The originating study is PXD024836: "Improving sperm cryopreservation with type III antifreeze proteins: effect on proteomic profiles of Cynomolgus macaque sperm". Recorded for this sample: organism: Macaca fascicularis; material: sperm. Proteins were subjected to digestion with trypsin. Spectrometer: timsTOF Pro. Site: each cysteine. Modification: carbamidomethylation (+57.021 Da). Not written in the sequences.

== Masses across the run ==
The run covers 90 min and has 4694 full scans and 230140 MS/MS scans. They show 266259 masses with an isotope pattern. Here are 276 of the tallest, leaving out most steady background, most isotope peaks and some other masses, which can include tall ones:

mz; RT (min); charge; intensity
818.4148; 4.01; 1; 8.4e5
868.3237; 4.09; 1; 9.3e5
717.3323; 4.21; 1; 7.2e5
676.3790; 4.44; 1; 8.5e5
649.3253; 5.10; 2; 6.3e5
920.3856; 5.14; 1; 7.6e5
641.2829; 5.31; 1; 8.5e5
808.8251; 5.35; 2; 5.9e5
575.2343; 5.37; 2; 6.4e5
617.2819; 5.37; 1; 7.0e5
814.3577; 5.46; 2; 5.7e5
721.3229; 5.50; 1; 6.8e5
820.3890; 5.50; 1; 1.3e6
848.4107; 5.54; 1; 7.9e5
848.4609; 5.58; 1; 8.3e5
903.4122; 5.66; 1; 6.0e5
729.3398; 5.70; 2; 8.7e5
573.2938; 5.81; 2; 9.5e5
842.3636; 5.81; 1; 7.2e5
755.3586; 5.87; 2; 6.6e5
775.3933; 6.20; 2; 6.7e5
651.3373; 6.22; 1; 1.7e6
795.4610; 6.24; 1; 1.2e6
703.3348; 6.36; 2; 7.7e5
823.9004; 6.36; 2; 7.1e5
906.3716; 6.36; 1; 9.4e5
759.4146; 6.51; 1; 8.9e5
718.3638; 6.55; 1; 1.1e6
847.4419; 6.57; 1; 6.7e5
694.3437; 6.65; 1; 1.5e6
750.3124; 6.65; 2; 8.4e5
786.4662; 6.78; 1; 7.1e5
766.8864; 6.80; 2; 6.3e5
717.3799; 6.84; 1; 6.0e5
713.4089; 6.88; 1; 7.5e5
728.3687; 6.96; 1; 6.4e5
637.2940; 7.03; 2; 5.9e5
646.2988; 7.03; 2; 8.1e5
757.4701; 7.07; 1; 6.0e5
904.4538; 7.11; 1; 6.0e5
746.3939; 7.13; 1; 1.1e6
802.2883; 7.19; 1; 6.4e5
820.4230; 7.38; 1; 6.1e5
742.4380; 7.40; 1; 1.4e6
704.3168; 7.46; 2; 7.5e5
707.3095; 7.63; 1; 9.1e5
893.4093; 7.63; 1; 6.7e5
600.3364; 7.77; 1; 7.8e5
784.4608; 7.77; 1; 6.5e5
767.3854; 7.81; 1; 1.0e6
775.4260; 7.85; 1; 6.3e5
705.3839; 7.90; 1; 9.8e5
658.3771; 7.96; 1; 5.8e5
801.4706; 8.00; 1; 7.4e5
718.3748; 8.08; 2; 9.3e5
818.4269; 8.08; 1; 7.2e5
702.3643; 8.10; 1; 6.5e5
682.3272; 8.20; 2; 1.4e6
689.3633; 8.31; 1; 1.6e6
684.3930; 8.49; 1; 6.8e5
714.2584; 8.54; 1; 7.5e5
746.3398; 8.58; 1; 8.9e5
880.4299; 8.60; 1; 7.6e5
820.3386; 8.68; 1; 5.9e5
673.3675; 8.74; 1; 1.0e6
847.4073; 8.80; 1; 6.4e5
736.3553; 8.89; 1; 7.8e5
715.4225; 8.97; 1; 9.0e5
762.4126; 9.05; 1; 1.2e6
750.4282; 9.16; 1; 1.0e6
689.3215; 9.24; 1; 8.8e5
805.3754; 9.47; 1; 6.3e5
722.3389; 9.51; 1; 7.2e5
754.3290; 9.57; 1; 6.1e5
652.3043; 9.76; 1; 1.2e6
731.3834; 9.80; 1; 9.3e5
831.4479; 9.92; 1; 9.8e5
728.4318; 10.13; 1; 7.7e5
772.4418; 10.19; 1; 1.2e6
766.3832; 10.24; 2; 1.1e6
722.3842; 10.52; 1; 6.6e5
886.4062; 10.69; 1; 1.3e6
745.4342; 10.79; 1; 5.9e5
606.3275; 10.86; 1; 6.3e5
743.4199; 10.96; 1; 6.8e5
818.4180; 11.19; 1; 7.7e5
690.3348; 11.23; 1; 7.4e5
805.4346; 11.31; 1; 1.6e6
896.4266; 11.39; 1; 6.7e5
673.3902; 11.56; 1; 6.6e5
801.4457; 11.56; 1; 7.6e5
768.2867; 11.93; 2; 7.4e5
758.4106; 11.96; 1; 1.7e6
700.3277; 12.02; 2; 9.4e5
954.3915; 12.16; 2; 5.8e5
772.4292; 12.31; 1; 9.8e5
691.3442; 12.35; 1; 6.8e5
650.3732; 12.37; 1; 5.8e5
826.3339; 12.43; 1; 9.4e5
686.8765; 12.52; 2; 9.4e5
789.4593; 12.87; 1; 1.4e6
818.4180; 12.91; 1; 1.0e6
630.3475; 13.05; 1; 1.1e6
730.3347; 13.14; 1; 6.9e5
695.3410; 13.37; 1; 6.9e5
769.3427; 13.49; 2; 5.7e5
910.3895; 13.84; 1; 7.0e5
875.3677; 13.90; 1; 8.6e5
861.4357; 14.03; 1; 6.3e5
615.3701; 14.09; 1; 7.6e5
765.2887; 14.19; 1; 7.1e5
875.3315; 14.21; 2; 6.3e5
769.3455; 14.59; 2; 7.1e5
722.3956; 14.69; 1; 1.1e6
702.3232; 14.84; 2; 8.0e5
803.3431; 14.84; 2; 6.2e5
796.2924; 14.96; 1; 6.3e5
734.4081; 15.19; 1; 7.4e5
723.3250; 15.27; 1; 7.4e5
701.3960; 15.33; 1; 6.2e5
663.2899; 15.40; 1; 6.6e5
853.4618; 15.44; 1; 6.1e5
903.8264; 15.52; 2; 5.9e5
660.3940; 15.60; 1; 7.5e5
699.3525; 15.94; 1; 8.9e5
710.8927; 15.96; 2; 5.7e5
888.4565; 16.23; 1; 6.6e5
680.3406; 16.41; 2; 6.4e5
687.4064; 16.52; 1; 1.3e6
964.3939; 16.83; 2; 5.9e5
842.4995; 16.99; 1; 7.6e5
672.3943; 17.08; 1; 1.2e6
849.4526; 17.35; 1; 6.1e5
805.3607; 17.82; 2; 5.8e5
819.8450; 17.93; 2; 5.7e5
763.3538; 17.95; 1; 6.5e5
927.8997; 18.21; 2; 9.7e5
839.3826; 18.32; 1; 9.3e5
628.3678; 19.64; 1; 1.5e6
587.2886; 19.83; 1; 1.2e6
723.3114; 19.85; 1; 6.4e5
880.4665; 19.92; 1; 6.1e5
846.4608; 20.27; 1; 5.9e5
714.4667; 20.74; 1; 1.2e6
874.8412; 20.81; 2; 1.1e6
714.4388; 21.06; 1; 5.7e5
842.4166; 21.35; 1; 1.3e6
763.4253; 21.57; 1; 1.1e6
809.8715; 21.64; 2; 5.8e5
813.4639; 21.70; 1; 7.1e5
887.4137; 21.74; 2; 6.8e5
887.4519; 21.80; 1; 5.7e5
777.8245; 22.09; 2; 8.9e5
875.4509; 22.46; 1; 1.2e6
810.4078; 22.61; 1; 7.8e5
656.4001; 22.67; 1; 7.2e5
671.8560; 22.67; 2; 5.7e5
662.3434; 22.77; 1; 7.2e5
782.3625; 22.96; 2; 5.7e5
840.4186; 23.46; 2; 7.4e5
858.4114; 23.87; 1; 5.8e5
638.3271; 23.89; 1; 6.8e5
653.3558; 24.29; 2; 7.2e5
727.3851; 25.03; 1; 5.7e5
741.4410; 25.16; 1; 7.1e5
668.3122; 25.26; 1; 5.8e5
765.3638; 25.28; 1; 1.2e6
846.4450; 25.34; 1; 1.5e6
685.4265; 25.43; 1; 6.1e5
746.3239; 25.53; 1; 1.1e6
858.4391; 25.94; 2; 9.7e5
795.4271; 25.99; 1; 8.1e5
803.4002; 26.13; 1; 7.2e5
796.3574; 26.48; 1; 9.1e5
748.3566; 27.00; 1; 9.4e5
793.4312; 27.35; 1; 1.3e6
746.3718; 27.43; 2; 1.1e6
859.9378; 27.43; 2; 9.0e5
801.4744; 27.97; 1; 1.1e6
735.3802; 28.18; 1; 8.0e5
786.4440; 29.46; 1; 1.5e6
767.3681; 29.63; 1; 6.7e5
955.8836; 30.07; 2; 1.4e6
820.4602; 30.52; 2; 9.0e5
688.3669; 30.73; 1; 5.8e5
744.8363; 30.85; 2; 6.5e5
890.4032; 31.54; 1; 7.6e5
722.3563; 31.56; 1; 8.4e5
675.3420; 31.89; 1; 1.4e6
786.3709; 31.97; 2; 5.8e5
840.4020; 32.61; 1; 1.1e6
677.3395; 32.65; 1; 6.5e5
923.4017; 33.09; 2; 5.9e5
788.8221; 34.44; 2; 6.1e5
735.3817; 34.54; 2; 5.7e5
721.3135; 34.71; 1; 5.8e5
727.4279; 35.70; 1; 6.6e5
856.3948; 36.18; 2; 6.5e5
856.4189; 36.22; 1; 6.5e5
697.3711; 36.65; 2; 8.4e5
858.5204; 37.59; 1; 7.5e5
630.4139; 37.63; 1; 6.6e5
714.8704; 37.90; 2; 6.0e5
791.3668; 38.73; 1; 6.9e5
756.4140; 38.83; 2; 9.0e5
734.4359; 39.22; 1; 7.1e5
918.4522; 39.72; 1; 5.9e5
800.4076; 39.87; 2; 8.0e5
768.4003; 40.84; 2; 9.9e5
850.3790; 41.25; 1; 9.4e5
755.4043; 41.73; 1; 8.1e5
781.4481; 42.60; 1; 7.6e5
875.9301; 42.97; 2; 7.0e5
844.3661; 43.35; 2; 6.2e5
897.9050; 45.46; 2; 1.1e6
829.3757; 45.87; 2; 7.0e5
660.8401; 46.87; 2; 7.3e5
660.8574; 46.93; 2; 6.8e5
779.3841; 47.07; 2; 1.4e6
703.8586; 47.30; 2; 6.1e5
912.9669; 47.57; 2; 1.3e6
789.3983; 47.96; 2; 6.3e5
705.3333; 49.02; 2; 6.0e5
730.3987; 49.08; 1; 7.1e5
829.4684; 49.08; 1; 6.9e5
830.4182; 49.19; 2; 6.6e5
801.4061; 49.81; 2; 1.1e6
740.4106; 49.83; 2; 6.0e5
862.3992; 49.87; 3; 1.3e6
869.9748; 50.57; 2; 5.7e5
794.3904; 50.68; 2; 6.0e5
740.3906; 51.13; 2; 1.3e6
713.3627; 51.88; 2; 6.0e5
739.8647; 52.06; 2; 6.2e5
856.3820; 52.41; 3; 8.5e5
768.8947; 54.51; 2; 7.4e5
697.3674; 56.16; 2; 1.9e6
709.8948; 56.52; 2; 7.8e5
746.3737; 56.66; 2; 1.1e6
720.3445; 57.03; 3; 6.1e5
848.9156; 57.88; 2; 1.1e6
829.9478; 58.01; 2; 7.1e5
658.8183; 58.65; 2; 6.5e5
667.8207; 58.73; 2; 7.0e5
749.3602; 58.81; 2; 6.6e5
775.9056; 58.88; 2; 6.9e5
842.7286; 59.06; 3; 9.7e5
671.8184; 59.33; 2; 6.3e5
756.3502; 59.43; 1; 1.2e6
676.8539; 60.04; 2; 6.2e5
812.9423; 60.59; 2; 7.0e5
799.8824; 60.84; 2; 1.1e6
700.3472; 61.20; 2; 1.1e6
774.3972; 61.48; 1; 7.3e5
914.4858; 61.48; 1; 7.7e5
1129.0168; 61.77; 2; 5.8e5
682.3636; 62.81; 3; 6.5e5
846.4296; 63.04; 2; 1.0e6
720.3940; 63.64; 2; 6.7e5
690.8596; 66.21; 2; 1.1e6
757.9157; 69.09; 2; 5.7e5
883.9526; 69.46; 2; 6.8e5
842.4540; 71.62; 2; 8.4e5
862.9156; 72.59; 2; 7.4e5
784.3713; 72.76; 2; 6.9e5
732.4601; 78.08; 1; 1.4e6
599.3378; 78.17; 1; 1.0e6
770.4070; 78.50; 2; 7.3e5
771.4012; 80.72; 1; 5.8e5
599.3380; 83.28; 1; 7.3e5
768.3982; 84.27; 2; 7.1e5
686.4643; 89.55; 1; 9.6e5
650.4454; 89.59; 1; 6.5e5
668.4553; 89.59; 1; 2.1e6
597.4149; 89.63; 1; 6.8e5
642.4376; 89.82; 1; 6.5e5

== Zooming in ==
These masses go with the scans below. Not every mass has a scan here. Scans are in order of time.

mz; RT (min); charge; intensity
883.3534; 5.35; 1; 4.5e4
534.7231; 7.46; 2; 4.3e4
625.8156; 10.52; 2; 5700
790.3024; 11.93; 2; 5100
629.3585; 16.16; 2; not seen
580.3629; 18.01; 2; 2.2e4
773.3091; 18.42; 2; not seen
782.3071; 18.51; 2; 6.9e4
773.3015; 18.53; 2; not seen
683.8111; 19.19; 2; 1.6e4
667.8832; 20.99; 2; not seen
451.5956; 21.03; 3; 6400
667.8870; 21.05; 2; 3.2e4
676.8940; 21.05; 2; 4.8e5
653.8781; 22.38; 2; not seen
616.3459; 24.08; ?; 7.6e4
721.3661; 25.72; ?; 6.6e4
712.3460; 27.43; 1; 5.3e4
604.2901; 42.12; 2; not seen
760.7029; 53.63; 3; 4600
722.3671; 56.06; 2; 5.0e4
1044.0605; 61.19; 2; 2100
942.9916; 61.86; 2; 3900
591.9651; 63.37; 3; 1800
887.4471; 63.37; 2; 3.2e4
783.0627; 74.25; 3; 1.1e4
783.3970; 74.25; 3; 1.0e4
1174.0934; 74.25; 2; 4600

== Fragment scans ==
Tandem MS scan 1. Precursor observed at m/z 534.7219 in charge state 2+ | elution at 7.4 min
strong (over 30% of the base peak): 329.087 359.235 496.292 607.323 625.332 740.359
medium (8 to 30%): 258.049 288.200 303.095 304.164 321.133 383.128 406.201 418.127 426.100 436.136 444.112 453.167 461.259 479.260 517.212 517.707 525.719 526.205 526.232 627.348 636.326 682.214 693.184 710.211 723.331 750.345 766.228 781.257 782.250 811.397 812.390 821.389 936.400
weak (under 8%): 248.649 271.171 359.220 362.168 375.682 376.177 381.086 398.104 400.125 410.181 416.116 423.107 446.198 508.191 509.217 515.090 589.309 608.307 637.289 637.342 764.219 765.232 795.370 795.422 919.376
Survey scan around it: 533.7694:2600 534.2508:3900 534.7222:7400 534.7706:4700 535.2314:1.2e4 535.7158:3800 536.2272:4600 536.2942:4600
Putative peptide: CN[-17.0265]ADEHAIR
Match confidence: highly likely, 90%
Close rivals: none
Labelled peaks: 288.20: y2 | 359.24: y3 | 496.29: y4 | 248.65: y4++ | 625.33: y5 | 740.36: y6 | 811.40: y7 | 406.20: y7++ | 258.05: b2 | 329.09: b3 | 444.11: b4 | 710.21: b6 | 271.17: y2-NH3 | 479.26: y4-NH3 | 607.32: y5-H2O | 608.31: y5-NH3 | 304.16: y5-H2O++ | 723.33: y6-NH3 | 362.17: y6-NH3++ | 446.20: y8-NH3++ | 426.10: b4-H2O | 693.18: b6-NH3 | 764.22: b7-NH3 | 416.12: a4 | 682.21: a6 | 525.72: parent-H2O++ | 526.21: parent-NH3++ | 453.17: internal-ADEH

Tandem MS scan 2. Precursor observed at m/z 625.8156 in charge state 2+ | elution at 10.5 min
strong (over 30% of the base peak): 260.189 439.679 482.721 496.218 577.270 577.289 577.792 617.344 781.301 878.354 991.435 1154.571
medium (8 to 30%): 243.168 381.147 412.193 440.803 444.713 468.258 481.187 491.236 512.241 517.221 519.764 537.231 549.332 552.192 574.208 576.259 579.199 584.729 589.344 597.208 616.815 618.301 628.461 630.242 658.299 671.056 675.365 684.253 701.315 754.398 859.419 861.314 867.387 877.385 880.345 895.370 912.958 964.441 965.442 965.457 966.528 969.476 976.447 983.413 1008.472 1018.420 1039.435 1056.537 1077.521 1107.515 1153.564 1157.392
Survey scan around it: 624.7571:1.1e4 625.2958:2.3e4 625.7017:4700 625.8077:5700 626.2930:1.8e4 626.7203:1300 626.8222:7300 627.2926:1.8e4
Putative peptide: PPSTNHEDILK
Match confidence: almost certain, 98%
Close rivals: none
Labelled peaks: 260.19: y2 | 617.34: y5 | 754.40: y6 | 969.48: y8 | 1056.54: y9 | 1153.56: y10 | 577.29: y10++ | 878.35: b8 | 439.68: b8++ | 991.44: b9 | 496.22: b9++ | 243.17: y2-NH3 | 519.76: y9-H2O++ | 861.31: b8-NH3 | 616.82: parent-H2O++ | 381.15: internal-NHE | 537.23: internal-PSTNH | 577.79: y10++ 13C | 1154.57: y10 13C

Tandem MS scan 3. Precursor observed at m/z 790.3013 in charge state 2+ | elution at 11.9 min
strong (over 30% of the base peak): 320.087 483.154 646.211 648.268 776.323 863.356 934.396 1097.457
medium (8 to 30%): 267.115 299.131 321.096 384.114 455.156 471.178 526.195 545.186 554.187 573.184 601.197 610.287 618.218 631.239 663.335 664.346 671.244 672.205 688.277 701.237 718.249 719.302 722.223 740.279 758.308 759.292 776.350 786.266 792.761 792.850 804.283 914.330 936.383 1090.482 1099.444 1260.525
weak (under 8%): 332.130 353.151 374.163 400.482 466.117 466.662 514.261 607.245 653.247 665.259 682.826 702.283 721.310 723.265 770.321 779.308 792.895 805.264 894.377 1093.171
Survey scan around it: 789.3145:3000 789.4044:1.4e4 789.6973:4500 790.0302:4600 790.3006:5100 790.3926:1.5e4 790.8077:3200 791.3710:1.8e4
Putative peptide: GM[+15.9949]DYYASGAPCTDR
Match confidence: almost certain, 99%
Close rivals: none
Labelled peaks: 648.27: y5 | 719.30: y6 | 776.32: y7 | 863.36: y8 | 934.40: y9 | 1097.46: y10 | 1260.53: y11 | 688.28: y12++ | 320.09: b3 | 483.15: b4 | 646.21: b5 | 804.28: b7 | 374.16: y3-NH3 | 631.24: y5-NH3 | 702.28: y6-NH3 | 758.31: y7-H2O | 759.29: y7-NH3 | 653.25: b6-CH4SO | 740.28: b7-CH4SO | 786.27: b7-H2O | 914.33: b9-H2O | 455.16: a4 | 618.22: a5

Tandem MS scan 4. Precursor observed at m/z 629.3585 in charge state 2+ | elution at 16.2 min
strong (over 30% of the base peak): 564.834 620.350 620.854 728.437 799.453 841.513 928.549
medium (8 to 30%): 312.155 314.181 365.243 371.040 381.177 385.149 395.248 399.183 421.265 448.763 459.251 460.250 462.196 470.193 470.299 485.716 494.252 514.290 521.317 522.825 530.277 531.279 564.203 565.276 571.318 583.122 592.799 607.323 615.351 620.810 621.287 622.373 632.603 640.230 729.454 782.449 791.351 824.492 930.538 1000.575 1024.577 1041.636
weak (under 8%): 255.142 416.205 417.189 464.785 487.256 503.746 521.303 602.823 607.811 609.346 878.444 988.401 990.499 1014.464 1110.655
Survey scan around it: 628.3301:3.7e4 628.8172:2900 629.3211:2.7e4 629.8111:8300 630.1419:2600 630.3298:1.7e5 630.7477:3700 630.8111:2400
Putative peptide: ESLSLLRPQSK
Match confidence: almost certain, 99%
Close rivals: none
Labelled peaks: 459.25: y4 | 615.35: y5 | 728.44: y6 | 841.51: y7 | 421.27: y7++ | 928.55: y8 | 464.79: y8++ | 1041.64: y9 | 521.32: y9++ | 564.83: y10++ | 417.19: b4 | 530.28: b5 | 799.45: b7 | 448.76: b8++ | 1024.58: b9 | 824.49: y7-NH3 | 1110.66: y10-H2O | 312.16: b3-H2O | 399.18: b4-H2O | 782.45: b7-NH3 | 620.35: parent-H2O++ | 620.85: parent-NH3++

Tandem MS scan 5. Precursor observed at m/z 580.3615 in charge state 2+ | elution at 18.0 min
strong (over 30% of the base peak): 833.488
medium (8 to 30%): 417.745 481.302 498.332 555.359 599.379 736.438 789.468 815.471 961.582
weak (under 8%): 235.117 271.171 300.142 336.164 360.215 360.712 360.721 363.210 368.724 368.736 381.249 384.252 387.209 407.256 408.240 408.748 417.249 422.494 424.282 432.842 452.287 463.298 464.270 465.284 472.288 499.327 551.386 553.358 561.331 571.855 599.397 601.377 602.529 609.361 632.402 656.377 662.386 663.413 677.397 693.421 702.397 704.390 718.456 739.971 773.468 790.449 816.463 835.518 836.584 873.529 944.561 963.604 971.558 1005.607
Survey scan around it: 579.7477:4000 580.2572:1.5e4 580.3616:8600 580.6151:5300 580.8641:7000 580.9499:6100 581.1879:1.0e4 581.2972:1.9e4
Putative peptide: VVKPHTPLIR
Match confidence: almost certain, 99%
Close rivals: none
Labelled peaks: 498.33: y4 | 599.38: y5 | 736.44: y6 | 368.72: y6++ | 833.49: y7 | 417.25: y7++ | 961.58: y8 | 481.30: y8++ | 424.28: b4 | 662.39: b6 | 271.17: y2-NH3 | 384.25: y3-NH3 | 815.47: y7-H2O | 816.46: y7-NH3 | 408.24: y7-H2O++ | 944.56: y8-NH3 | 472.29: y8-H2O++ | 407.26: b4-NH3 | 571.86: parent-NH3++ | 235.12: internal-PH | 336.16: internal-PHT | 363.21: internal-KPH

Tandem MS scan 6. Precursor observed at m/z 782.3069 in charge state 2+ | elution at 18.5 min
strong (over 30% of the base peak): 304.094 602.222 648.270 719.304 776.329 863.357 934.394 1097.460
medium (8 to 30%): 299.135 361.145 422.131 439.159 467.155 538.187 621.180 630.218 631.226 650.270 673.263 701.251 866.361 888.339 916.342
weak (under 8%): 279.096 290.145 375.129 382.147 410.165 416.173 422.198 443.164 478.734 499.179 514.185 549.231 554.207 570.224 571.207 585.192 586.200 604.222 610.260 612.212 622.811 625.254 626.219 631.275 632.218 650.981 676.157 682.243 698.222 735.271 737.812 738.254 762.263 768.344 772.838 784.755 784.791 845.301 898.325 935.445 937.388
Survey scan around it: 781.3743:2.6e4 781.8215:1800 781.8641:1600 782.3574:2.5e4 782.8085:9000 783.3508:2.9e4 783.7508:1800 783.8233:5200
Against scan 3, this peptide measures about 15.99 Da lighter. Shared peaks include scan 3's y5, y6, y7, y8, y9 and y10. Shifted by that mass: that scan's b3 to 304.09, b4 to 467.16, b5 to 630.22.
Putative peptide: GMDYYASGAPCTDR
Match confidence: almost certain, 99%
Close rivals: none
Labelled peaks: 290.15: y2 | 648.27: y5 | 719.30: y6 | 776.33: y7 | 863.36: y8 | 934.39: y9 | 1097.46: y10 | 549.23: y10++ | 304.09: b3 | 467.16: b4 | 630.22: b5 | 701.25: b6 | 845.30: b8 | 916.34: b9 | 612.21: b5-H2O | 898.33: b9-H2O | 439.16: a4 | 602.22: a5 | 673.26: a6 | 279.10: internal-DY

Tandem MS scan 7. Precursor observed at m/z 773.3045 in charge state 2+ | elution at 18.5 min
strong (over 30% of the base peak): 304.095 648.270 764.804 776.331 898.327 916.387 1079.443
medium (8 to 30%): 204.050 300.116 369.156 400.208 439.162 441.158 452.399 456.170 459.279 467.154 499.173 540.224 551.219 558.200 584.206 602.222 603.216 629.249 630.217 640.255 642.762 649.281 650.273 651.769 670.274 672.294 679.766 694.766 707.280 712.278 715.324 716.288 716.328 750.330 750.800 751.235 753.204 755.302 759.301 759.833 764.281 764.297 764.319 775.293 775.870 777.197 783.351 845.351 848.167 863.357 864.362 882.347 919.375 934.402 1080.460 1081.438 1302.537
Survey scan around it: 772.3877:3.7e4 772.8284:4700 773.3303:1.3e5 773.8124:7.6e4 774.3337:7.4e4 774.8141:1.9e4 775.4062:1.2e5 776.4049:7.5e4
Against scan 6, this peptide measures about 18.00 Da lighter. Recurring here: that scan's b3, b4, b5, y5 and y7. Moved by the same mass, divided by the ion's charge: scan 6's b9 to 898.33, y8 to 845.35, y9 to 916.39, y10 to 1079.44, y10++ to 540.22.
Putative peptide: GMDYYAS[-18.0106]GAPCTDR
Match confidence: highly likely, 90%
Close rivals: none
Labelled peaks: 551.22: y4 | 648.27: y5 | 776.33: y7 | 845.35: y8 | 916.39: y9 | 1079.44: y10 | 540.22: y10++ | 304.10: b3 | 467.15: b4 | 630.22: b5 | 898.33: b9 | 759.30: y7-NH3 | 670.27: y12-H2O++ | 439.16: a4 | 602.22: a5 | 764.30: parent-H2O++

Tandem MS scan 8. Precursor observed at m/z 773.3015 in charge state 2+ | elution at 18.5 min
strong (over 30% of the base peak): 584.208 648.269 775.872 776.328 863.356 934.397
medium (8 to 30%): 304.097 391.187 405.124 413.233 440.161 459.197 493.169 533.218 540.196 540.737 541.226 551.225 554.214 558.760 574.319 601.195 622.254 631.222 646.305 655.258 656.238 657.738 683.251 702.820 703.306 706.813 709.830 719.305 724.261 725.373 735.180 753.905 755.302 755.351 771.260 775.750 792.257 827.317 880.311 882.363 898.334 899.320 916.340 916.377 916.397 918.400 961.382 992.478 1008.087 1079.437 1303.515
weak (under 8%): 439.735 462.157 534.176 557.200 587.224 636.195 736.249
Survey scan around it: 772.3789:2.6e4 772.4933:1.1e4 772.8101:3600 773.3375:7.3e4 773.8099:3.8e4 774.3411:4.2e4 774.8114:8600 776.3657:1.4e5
Putative peptide: no reliable match

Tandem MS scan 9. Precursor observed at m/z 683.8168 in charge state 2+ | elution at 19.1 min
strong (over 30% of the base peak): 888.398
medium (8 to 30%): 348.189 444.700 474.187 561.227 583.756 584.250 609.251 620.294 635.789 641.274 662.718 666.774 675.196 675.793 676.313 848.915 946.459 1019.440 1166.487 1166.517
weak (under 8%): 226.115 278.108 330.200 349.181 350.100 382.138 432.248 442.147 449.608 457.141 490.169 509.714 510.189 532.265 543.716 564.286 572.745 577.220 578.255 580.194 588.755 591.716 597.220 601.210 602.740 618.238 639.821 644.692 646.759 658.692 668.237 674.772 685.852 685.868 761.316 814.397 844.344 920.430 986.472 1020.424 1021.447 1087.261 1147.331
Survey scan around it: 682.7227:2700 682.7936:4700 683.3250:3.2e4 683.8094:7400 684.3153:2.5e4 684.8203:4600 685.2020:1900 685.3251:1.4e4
Putative peptide: TVFMPDEDERK
Match confidence: almost certain, 98%
Close rivals: none
Labelled peaks: 432.25: y3 | 676.31: y5 | 888.40: y7 | 444.70: y7++ | 1019.44: y8 | 1166.52: y9 | 583.76: y9++ | 348.19: b3

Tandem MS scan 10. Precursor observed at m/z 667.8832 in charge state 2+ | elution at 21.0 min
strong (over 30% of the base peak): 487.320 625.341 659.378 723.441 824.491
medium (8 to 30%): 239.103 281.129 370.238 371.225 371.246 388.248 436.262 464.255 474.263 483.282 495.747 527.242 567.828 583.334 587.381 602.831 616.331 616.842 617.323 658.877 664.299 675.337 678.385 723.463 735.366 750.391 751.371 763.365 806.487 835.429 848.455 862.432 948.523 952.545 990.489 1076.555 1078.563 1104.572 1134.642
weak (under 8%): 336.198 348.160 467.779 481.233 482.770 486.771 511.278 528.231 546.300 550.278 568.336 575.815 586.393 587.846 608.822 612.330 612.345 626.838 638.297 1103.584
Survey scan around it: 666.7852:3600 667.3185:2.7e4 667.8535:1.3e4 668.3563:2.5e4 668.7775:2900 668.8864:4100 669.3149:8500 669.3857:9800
Putative peptide: LSS[-18.0106]LQTHVVQLK
Match confidence: highly likely, 85%
Close rivals: other (less likely, 15%)
Labelled peaks: 388.25: y3 | 487.32: y4 | 586.39: y5 | 723.44: y6 | 824.49: y7 | 952.55: y8 | 1134.64: y10 | 567.83: y10++ | 511.28: b5 | 612.33: b6 | 848.46: b8 | 474.26: b9++ | 370.24: y3-H2O | 371.23: y3-NH3 | 806.49: y7-H2O | 467.78: y8-H2O++ | 602.83: y11-NH3++ | 658.88: parent-H2O++ | 659.38: parent-NH3++ | 336.20: internal-HVV | 464.26: internal-HVVQ

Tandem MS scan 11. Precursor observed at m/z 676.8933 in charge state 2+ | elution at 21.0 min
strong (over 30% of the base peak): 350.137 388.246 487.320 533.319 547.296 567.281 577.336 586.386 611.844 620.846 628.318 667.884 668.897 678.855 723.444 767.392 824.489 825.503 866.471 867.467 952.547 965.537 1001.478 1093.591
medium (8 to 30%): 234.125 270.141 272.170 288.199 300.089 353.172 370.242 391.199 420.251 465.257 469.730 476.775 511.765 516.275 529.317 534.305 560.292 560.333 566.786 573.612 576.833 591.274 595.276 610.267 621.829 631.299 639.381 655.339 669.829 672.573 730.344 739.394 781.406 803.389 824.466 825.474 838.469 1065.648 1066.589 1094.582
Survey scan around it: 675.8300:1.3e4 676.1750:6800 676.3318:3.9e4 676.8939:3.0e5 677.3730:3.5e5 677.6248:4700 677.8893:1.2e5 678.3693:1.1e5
Against scan 10, this peptide measures about 18.02 Da heavier. Shared peaks include that scan's y3, y4, y5, y6, y7 and y8. Moved by the same mass, divided by the ion's charge: scan 10's b8 to 866.47, y10++ to 576.83.
Putative peptide: LSSLQTHVVQLK
Match confidence: almost certain, 99%
Close rivals: none
Labelled peaks: 388.25: y3 | 487.32: y4 | 586.39: y5 | 723.44: y6 | 824.49: y7 | 952.55: y8 | 476.78: y8++ | 533.32: y9++ | 576.83: y10++ | 767.39: b7 | 866.47: b8 | 965.54: b9 | 1093.59: b10 | 547.30: b10++ | 370.24: y3-H2O | 611.84: y11-NH3++ | 270.14: b3-H2O | 838.47: a8 | 667.88: parent-H2O++

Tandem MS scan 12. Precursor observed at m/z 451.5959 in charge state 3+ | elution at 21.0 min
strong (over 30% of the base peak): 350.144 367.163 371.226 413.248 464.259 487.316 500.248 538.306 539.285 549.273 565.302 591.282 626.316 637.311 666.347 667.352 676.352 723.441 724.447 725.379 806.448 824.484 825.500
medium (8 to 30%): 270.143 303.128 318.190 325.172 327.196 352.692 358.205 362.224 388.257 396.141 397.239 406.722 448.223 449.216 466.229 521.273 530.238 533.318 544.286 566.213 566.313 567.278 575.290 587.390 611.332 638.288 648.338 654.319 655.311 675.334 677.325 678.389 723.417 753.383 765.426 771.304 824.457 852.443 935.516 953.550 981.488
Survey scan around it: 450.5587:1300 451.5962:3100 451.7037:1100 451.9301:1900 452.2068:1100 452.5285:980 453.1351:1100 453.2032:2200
Same neutral mass as scan 11, in a different charge state and at about the same time. Recurring here: that scan's y4, y6, y7 and y9++.
Putative peptide: LSSLQTHVVQLK
Match confidence: highly likely, 90%
Close rivals: none
Labelled peaks: 487.32: y4 | 723.44: y6 | 362.22: y6++ | 824.48: y7 | 533.32: y9++ | 371.23: y3-NH3 | 935.52: y8-NH3 | 270.14: b3-H2O

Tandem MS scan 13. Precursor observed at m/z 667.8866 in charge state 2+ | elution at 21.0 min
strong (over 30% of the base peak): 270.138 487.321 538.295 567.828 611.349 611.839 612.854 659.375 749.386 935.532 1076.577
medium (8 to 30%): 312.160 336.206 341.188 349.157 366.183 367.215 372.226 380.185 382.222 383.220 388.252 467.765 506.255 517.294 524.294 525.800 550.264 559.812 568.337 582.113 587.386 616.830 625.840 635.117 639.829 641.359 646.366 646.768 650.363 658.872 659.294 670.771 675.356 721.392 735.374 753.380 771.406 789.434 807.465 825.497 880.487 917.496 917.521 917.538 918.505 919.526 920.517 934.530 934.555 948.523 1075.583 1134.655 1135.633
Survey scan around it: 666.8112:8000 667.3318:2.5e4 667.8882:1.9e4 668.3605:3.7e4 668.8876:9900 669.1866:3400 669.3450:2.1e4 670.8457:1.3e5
The same precursor as scan 10 and at about the same time. A modification may sit on another residue here, which would move the fragments between the two sites. Recurring here: that scan's y3, y4, y10 and y10++.
Putative peptide: LSSLQT[-18.0106]HVVQLK
Match confidence: more likely than not, 75%
Close rivals: LSS[-18.0106]LQTHVVQLK (less likely, 10%); other (less likely, 15%)
Labelled peaks for the leading candidate: 388.25: y3 | 487.32: y4 | 934.56: y8 | 467.77: y8++ | 1134.66: y10 | 567.83: y10++ | 611.35: y11++ | 749.39: b7 | 1075.58: b10 | 538.30: b10++ | 917.52: y8-NH3 | 270.14: b3-H2O | 383.22: b4-H2O | 721.39: a7 | 658.87: parent-H2O++ | 659.38: parent-NH3++ | 349.16: internal-QT[-18.0106]H

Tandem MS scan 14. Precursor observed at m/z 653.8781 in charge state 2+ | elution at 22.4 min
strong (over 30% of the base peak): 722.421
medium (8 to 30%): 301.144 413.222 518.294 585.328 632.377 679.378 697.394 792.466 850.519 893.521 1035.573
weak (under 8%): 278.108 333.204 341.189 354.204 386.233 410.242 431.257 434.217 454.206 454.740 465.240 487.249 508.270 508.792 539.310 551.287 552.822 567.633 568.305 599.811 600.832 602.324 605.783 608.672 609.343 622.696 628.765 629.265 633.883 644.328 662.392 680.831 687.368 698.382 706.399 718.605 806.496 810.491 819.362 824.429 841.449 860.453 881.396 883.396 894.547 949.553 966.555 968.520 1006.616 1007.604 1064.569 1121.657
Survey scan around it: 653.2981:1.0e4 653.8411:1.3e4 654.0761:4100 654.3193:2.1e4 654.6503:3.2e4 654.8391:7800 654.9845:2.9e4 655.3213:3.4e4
Putative peptide: no reliable match

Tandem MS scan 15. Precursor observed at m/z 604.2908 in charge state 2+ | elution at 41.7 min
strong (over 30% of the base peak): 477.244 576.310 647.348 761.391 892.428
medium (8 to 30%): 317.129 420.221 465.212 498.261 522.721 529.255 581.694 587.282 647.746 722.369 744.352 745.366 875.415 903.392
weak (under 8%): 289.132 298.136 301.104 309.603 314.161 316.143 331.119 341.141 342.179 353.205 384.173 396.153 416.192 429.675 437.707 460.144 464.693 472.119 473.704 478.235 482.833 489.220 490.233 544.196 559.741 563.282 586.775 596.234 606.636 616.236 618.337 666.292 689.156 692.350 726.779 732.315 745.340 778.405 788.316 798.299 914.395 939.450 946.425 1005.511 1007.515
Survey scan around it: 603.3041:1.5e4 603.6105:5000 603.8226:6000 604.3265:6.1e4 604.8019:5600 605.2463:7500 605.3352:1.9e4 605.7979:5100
Putative peptide: DSLMNAVGCLK
Match confidence: almost certain, 99%
Close rivals: none
Labelled peaks: 420.22: y3 | 477.24: y4 | 576.31: y5 | 647.35: y6 | 761.39: y7 | 892.43: y8 | 1005.51: y9 | 316.14: b3 | 298.14: b3-H2O | 544.20: b5-NH3 | 416.19: internal-MNAV

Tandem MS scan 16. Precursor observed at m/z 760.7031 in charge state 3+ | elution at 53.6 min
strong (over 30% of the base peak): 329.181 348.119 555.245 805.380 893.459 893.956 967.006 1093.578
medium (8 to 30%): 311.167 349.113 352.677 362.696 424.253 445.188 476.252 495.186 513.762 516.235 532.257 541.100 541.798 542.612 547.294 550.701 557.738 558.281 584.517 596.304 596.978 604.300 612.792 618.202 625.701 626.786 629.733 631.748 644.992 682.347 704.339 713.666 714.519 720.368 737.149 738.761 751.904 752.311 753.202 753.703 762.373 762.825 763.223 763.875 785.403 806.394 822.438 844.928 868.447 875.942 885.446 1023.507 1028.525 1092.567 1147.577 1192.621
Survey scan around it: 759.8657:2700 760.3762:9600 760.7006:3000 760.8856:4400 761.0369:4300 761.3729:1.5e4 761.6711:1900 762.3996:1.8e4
Putative peptide: SMEFPVNINTTQITTAYGHR
Match confidence: highly likely, 90%
Close rivals: none
Labelled peaks: 532.26: y4 | 704.34: y6 | 352.68: y6++ | 805.38: y7 | 1147.58: y10 | 844.93: y15++ | 893.46: y16++ | 967.01: y17++ | 644.99: y17+++ | 348.12: b3 | 495.19: b4 | 1028.53: y9-H2O | 311.17: internal-PVN | 329.18: internal-INT | 424.25: internal-PVNI | 893.96: y16++ 13C

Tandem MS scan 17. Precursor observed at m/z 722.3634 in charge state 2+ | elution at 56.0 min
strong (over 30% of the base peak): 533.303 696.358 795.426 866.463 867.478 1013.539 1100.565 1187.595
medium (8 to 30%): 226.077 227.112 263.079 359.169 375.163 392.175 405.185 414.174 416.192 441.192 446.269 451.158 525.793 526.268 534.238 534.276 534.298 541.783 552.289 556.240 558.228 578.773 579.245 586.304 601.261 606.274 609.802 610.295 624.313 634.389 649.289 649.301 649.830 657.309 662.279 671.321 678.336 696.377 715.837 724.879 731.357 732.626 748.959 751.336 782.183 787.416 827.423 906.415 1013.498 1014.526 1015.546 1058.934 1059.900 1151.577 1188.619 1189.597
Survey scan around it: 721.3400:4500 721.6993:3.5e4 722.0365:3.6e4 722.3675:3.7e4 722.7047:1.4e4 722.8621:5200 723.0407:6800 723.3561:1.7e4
Putative peptide: AGGASSFAVYSLWK
Match confidence: almost certain, 99%
Close rivals: none
Labelled peaks: 446.27: y3 | 533.30: y4 | 696.38: y5 | 795.43: y6 | 866.46: y7 | 1013.54: y8 | 1100.57: y9 | 1187.60: y10 | 649.29: b8 | 541.78: y9-H2O++ | 649.83: y12-NH3++ | 678.34: y13-NH3++

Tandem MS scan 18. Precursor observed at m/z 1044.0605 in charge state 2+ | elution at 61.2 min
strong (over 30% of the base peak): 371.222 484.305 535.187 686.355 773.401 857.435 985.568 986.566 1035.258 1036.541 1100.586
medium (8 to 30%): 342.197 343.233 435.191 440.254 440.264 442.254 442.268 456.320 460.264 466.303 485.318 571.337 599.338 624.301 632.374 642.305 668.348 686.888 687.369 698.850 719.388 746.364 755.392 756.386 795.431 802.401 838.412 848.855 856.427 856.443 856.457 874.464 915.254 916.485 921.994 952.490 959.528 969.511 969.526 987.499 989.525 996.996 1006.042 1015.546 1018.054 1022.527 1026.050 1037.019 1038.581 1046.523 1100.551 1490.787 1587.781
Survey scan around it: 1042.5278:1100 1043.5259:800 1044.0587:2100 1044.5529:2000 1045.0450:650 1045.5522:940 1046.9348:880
Putative peptide: GSLLIDSSTIDPAVSK[+43.0058]ELAK
Match confidence: less likely, 20%
Close rivals: GSLLIDSSTIDPAVSKELAK[+43.0058] (less likely, 15%); other (more likely than not, 65%)
Labelled peaks for the leading candidate: 460.26: y4 | 985.57: y9 | 1100.59: y10 | 802.40: y15++ | 1015.55: y19++ | 371.22: b4 | 484.31: b5 | 599.34: b6 | 686.36: b7 | 773.40: b8 | 874.46: b9 | 442.27: y4-H2O | 466.30: b5-H2O | 668.35: b7-H2O | 755.39: b8-H2O | 856.44: b9-H2O | 969.53: b10-H2O | 343.23: a4 | 571.34: a6 | 342.20: internal-LID

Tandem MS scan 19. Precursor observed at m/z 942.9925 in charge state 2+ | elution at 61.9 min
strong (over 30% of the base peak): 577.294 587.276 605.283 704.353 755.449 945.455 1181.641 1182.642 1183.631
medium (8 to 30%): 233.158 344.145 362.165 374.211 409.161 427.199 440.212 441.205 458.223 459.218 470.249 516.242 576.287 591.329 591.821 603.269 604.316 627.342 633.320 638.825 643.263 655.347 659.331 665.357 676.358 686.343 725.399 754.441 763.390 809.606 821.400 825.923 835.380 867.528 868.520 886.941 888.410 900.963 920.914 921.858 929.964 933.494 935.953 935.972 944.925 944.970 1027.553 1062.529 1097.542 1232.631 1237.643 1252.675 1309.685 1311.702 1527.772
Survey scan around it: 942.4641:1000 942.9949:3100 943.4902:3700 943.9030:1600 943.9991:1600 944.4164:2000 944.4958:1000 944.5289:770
Putative peptide: LFVSEGAPGCLPVLAAAGR
Match confidence: highly likely, 90%
Close rivals: none
Labelled peaks: 374.21: y4 | 754.44: y8 | 867.53: y9 | 1027.55: y10 | 1181.64: y12 | 591.33: y12++ | 1252.68: y13 | 1309.69: y14 | 655.35: y14++ | 763.39: y16++ | 576.29: b5 | 633.32: b6 | 704.35: b7 | 686.34: b7-H2O | 676.36: a7 | 1182.64: y12 13C

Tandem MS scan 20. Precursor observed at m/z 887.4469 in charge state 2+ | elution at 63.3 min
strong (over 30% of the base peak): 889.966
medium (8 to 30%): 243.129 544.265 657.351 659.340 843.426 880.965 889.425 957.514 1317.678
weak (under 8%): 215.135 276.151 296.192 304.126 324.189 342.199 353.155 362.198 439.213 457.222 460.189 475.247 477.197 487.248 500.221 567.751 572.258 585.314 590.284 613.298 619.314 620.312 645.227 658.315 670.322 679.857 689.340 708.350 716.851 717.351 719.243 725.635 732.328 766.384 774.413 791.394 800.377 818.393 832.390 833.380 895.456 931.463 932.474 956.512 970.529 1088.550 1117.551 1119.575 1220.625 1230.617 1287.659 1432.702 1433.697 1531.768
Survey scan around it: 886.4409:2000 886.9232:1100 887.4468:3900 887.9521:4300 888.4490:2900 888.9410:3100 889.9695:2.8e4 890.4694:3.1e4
Putative peptide: EIVDPTYLWIGPNEK
Match confidence: almost certain, 99%
Close rivals: none
Labelled peaks: 276.15: y2 | 487.25: y4 | 544.27: y5 | 657.35: y6 | 843.43: y7 | 956.51: y8 | 1119.58: y9 | 1220.63: y10 | 1317.68: y11 | 659.34: y11++ | 1432.70: y12 | 716.85: y12++ | 1531.77: y13 | 766.38: y13++ | 243.13: b2 | 342.20: b3 | 457.22: b4 | 818.39: b7 | 931.46: b8 | 1117.55: b9 | 1230.62: b10 | 1287.66: b11 | 708.35: y12-NH3++ | 324.19: b3-H2O | 439.21: b4-H2O | 800.38: b7-H2O | 215.14: a2 | 477.20: internal-DPTY | 774.41: internal-PTYLWI | 717.35: y12++ 13C | 932.47: b8 13C | 1433.70: y12 13C

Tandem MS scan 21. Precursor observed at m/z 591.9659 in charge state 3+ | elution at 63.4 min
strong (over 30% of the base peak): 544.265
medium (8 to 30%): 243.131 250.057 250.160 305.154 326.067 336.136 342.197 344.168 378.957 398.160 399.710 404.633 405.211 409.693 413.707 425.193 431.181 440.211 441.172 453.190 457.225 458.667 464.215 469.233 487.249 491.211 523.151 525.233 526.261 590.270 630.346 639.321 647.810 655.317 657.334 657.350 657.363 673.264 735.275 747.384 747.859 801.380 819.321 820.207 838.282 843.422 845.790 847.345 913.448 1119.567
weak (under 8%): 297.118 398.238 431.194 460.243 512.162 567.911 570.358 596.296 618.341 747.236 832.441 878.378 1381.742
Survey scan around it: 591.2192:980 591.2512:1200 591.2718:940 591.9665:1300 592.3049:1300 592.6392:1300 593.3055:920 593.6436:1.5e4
The same neutral mass as scan 20, in a different charge state and at about the same time. Recurring here: that scan's b2, b3, b4, y4, y5, y6, y7 and y9.
Putative peptide: EIVDPTYLWIGPNEK
Match confidence: almost certain, 99%
Close rivals: none
Labelled peaks: 487.25: y4 | 544.27: y5 | 657.35: y6 | 843.42: y7 | 1119.57: y9 | 243.13: b2 | 342.20: b3 | 457.23: b4 | 655.32: b6 | 469.23: y4-H2O | 526.26: y5-H2O | 413.71: y7-NH3++ | 913.45: b8-H2O | 398.16: internal-GPNE

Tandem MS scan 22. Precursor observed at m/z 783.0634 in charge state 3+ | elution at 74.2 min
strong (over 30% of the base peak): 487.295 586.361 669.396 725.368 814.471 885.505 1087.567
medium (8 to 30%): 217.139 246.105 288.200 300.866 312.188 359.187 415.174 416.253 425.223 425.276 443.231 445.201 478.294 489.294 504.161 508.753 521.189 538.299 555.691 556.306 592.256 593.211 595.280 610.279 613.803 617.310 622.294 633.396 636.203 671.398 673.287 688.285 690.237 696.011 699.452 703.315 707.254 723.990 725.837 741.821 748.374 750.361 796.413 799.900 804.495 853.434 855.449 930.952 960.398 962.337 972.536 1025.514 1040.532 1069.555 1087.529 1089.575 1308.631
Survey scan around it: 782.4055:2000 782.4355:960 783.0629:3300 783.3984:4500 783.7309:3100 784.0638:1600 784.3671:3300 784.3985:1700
Putative peptide: MLPTIIADNAGYDSADLVAQLR
Match confidence: almost certain, 99%
Close rivals: none
Labelled peaks: 288.20: y2 | 416.25: y3 | 487.30: y4 | 586.36: y5 | 699.45: y6 | 814.47: y7 | 885.51: y8 | 972.54: y9 | 1087.57: y10 | 443.23: b4 | 556.31: b5 | 669.40: b6 | 855.45: b8 | 1040.53: b10 | 1069.56: y10-H2O | 617.31: y11-NH3++ | 425.22: b4-H2O | 538.30: b5-H2O | 312.19: internal-LPT

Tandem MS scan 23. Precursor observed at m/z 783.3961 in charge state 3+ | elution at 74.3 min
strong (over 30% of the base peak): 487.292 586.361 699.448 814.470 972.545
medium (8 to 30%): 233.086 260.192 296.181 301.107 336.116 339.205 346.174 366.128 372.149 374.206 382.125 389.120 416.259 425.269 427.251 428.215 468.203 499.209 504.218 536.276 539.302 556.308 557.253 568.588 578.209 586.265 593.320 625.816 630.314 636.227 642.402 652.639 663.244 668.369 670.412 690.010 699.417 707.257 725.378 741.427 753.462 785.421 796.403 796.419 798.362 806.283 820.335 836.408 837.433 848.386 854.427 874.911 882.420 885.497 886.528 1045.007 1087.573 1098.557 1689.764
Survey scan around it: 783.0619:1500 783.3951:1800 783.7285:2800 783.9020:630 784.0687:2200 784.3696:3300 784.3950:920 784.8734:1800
Putative peptide: MLPTIIADNAGYDSADLVAQLR picked at isotope +1
Match confidence: more likely than not, 70%
Close rivals: MLPTIIADN[+0.9840]AGYDSADLVAQLR (less likely, 15%)
Labelled peaks for the leading candidate: 416.26: y3 | 487.29: y4 | 586.36: y5 | 699.45: y6 | 814.47: y7 | 885.50: y8 | 972.55: y9 | 1087.57: y10 | 625.82: y11++ | 556.31: b5 | 837.43: b8-H2O | 336.12: internal-GYD | 366.13: internal-YDS | 372.15: internal-ADNA | 425.27: internal-LPTI

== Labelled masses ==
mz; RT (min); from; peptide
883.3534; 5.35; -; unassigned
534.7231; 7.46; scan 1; CN[-17.0265]ADEHAIR
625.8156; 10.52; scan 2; PPSTNHEDILK
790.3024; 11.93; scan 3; GM[+15.9949]DYYASGAPCTDR
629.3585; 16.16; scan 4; ESLSLLRPQSK
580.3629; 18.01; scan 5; VVKPHTPLIR
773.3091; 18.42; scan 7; GMDYYAS[-18.0106]GAPCTDR
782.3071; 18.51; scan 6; GMDYYASGAPCTDR
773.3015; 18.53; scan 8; unassigned
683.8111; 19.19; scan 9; TVFMPDEDERK
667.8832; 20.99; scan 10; LSS[-18.0106]LQTHVVQLK
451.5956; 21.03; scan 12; LSSLQTHVVQLK
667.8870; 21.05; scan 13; LSSLQT[-18.0106]HVVQLK (site uncertain)
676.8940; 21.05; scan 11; LSSLQTHVVQLK
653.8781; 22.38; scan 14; unassigned
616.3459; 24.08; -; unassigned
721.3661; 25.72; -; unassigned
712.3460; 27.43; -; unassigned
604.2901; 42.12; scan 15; DSLMNAVGCLK
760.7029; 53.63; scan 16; SMEFPVNINTTQITTAYGHR
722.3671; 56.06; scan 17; AGGASSFAVYSLWK
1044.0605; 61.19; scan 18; GSLLIDSSTIDPAVSK[+43.0058]ELAK (only a guess)
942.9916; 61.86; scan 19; LFVSEGAPGCLPVLAAAGR
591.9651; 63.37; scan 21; EIVDPTYLWIGPNEK
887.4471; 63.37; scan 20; EIVDPTYLWIGPNEK
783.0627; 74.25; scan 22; MLPTIIADNAGYDSADLVAQLR
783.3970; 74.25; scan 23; MLPTIIADNAGYDSADLVAQLR picked at isotope +1 (uncertain)
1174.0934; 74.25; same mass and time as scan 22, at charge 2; MLPTIIADNAGYDSADLVAQLR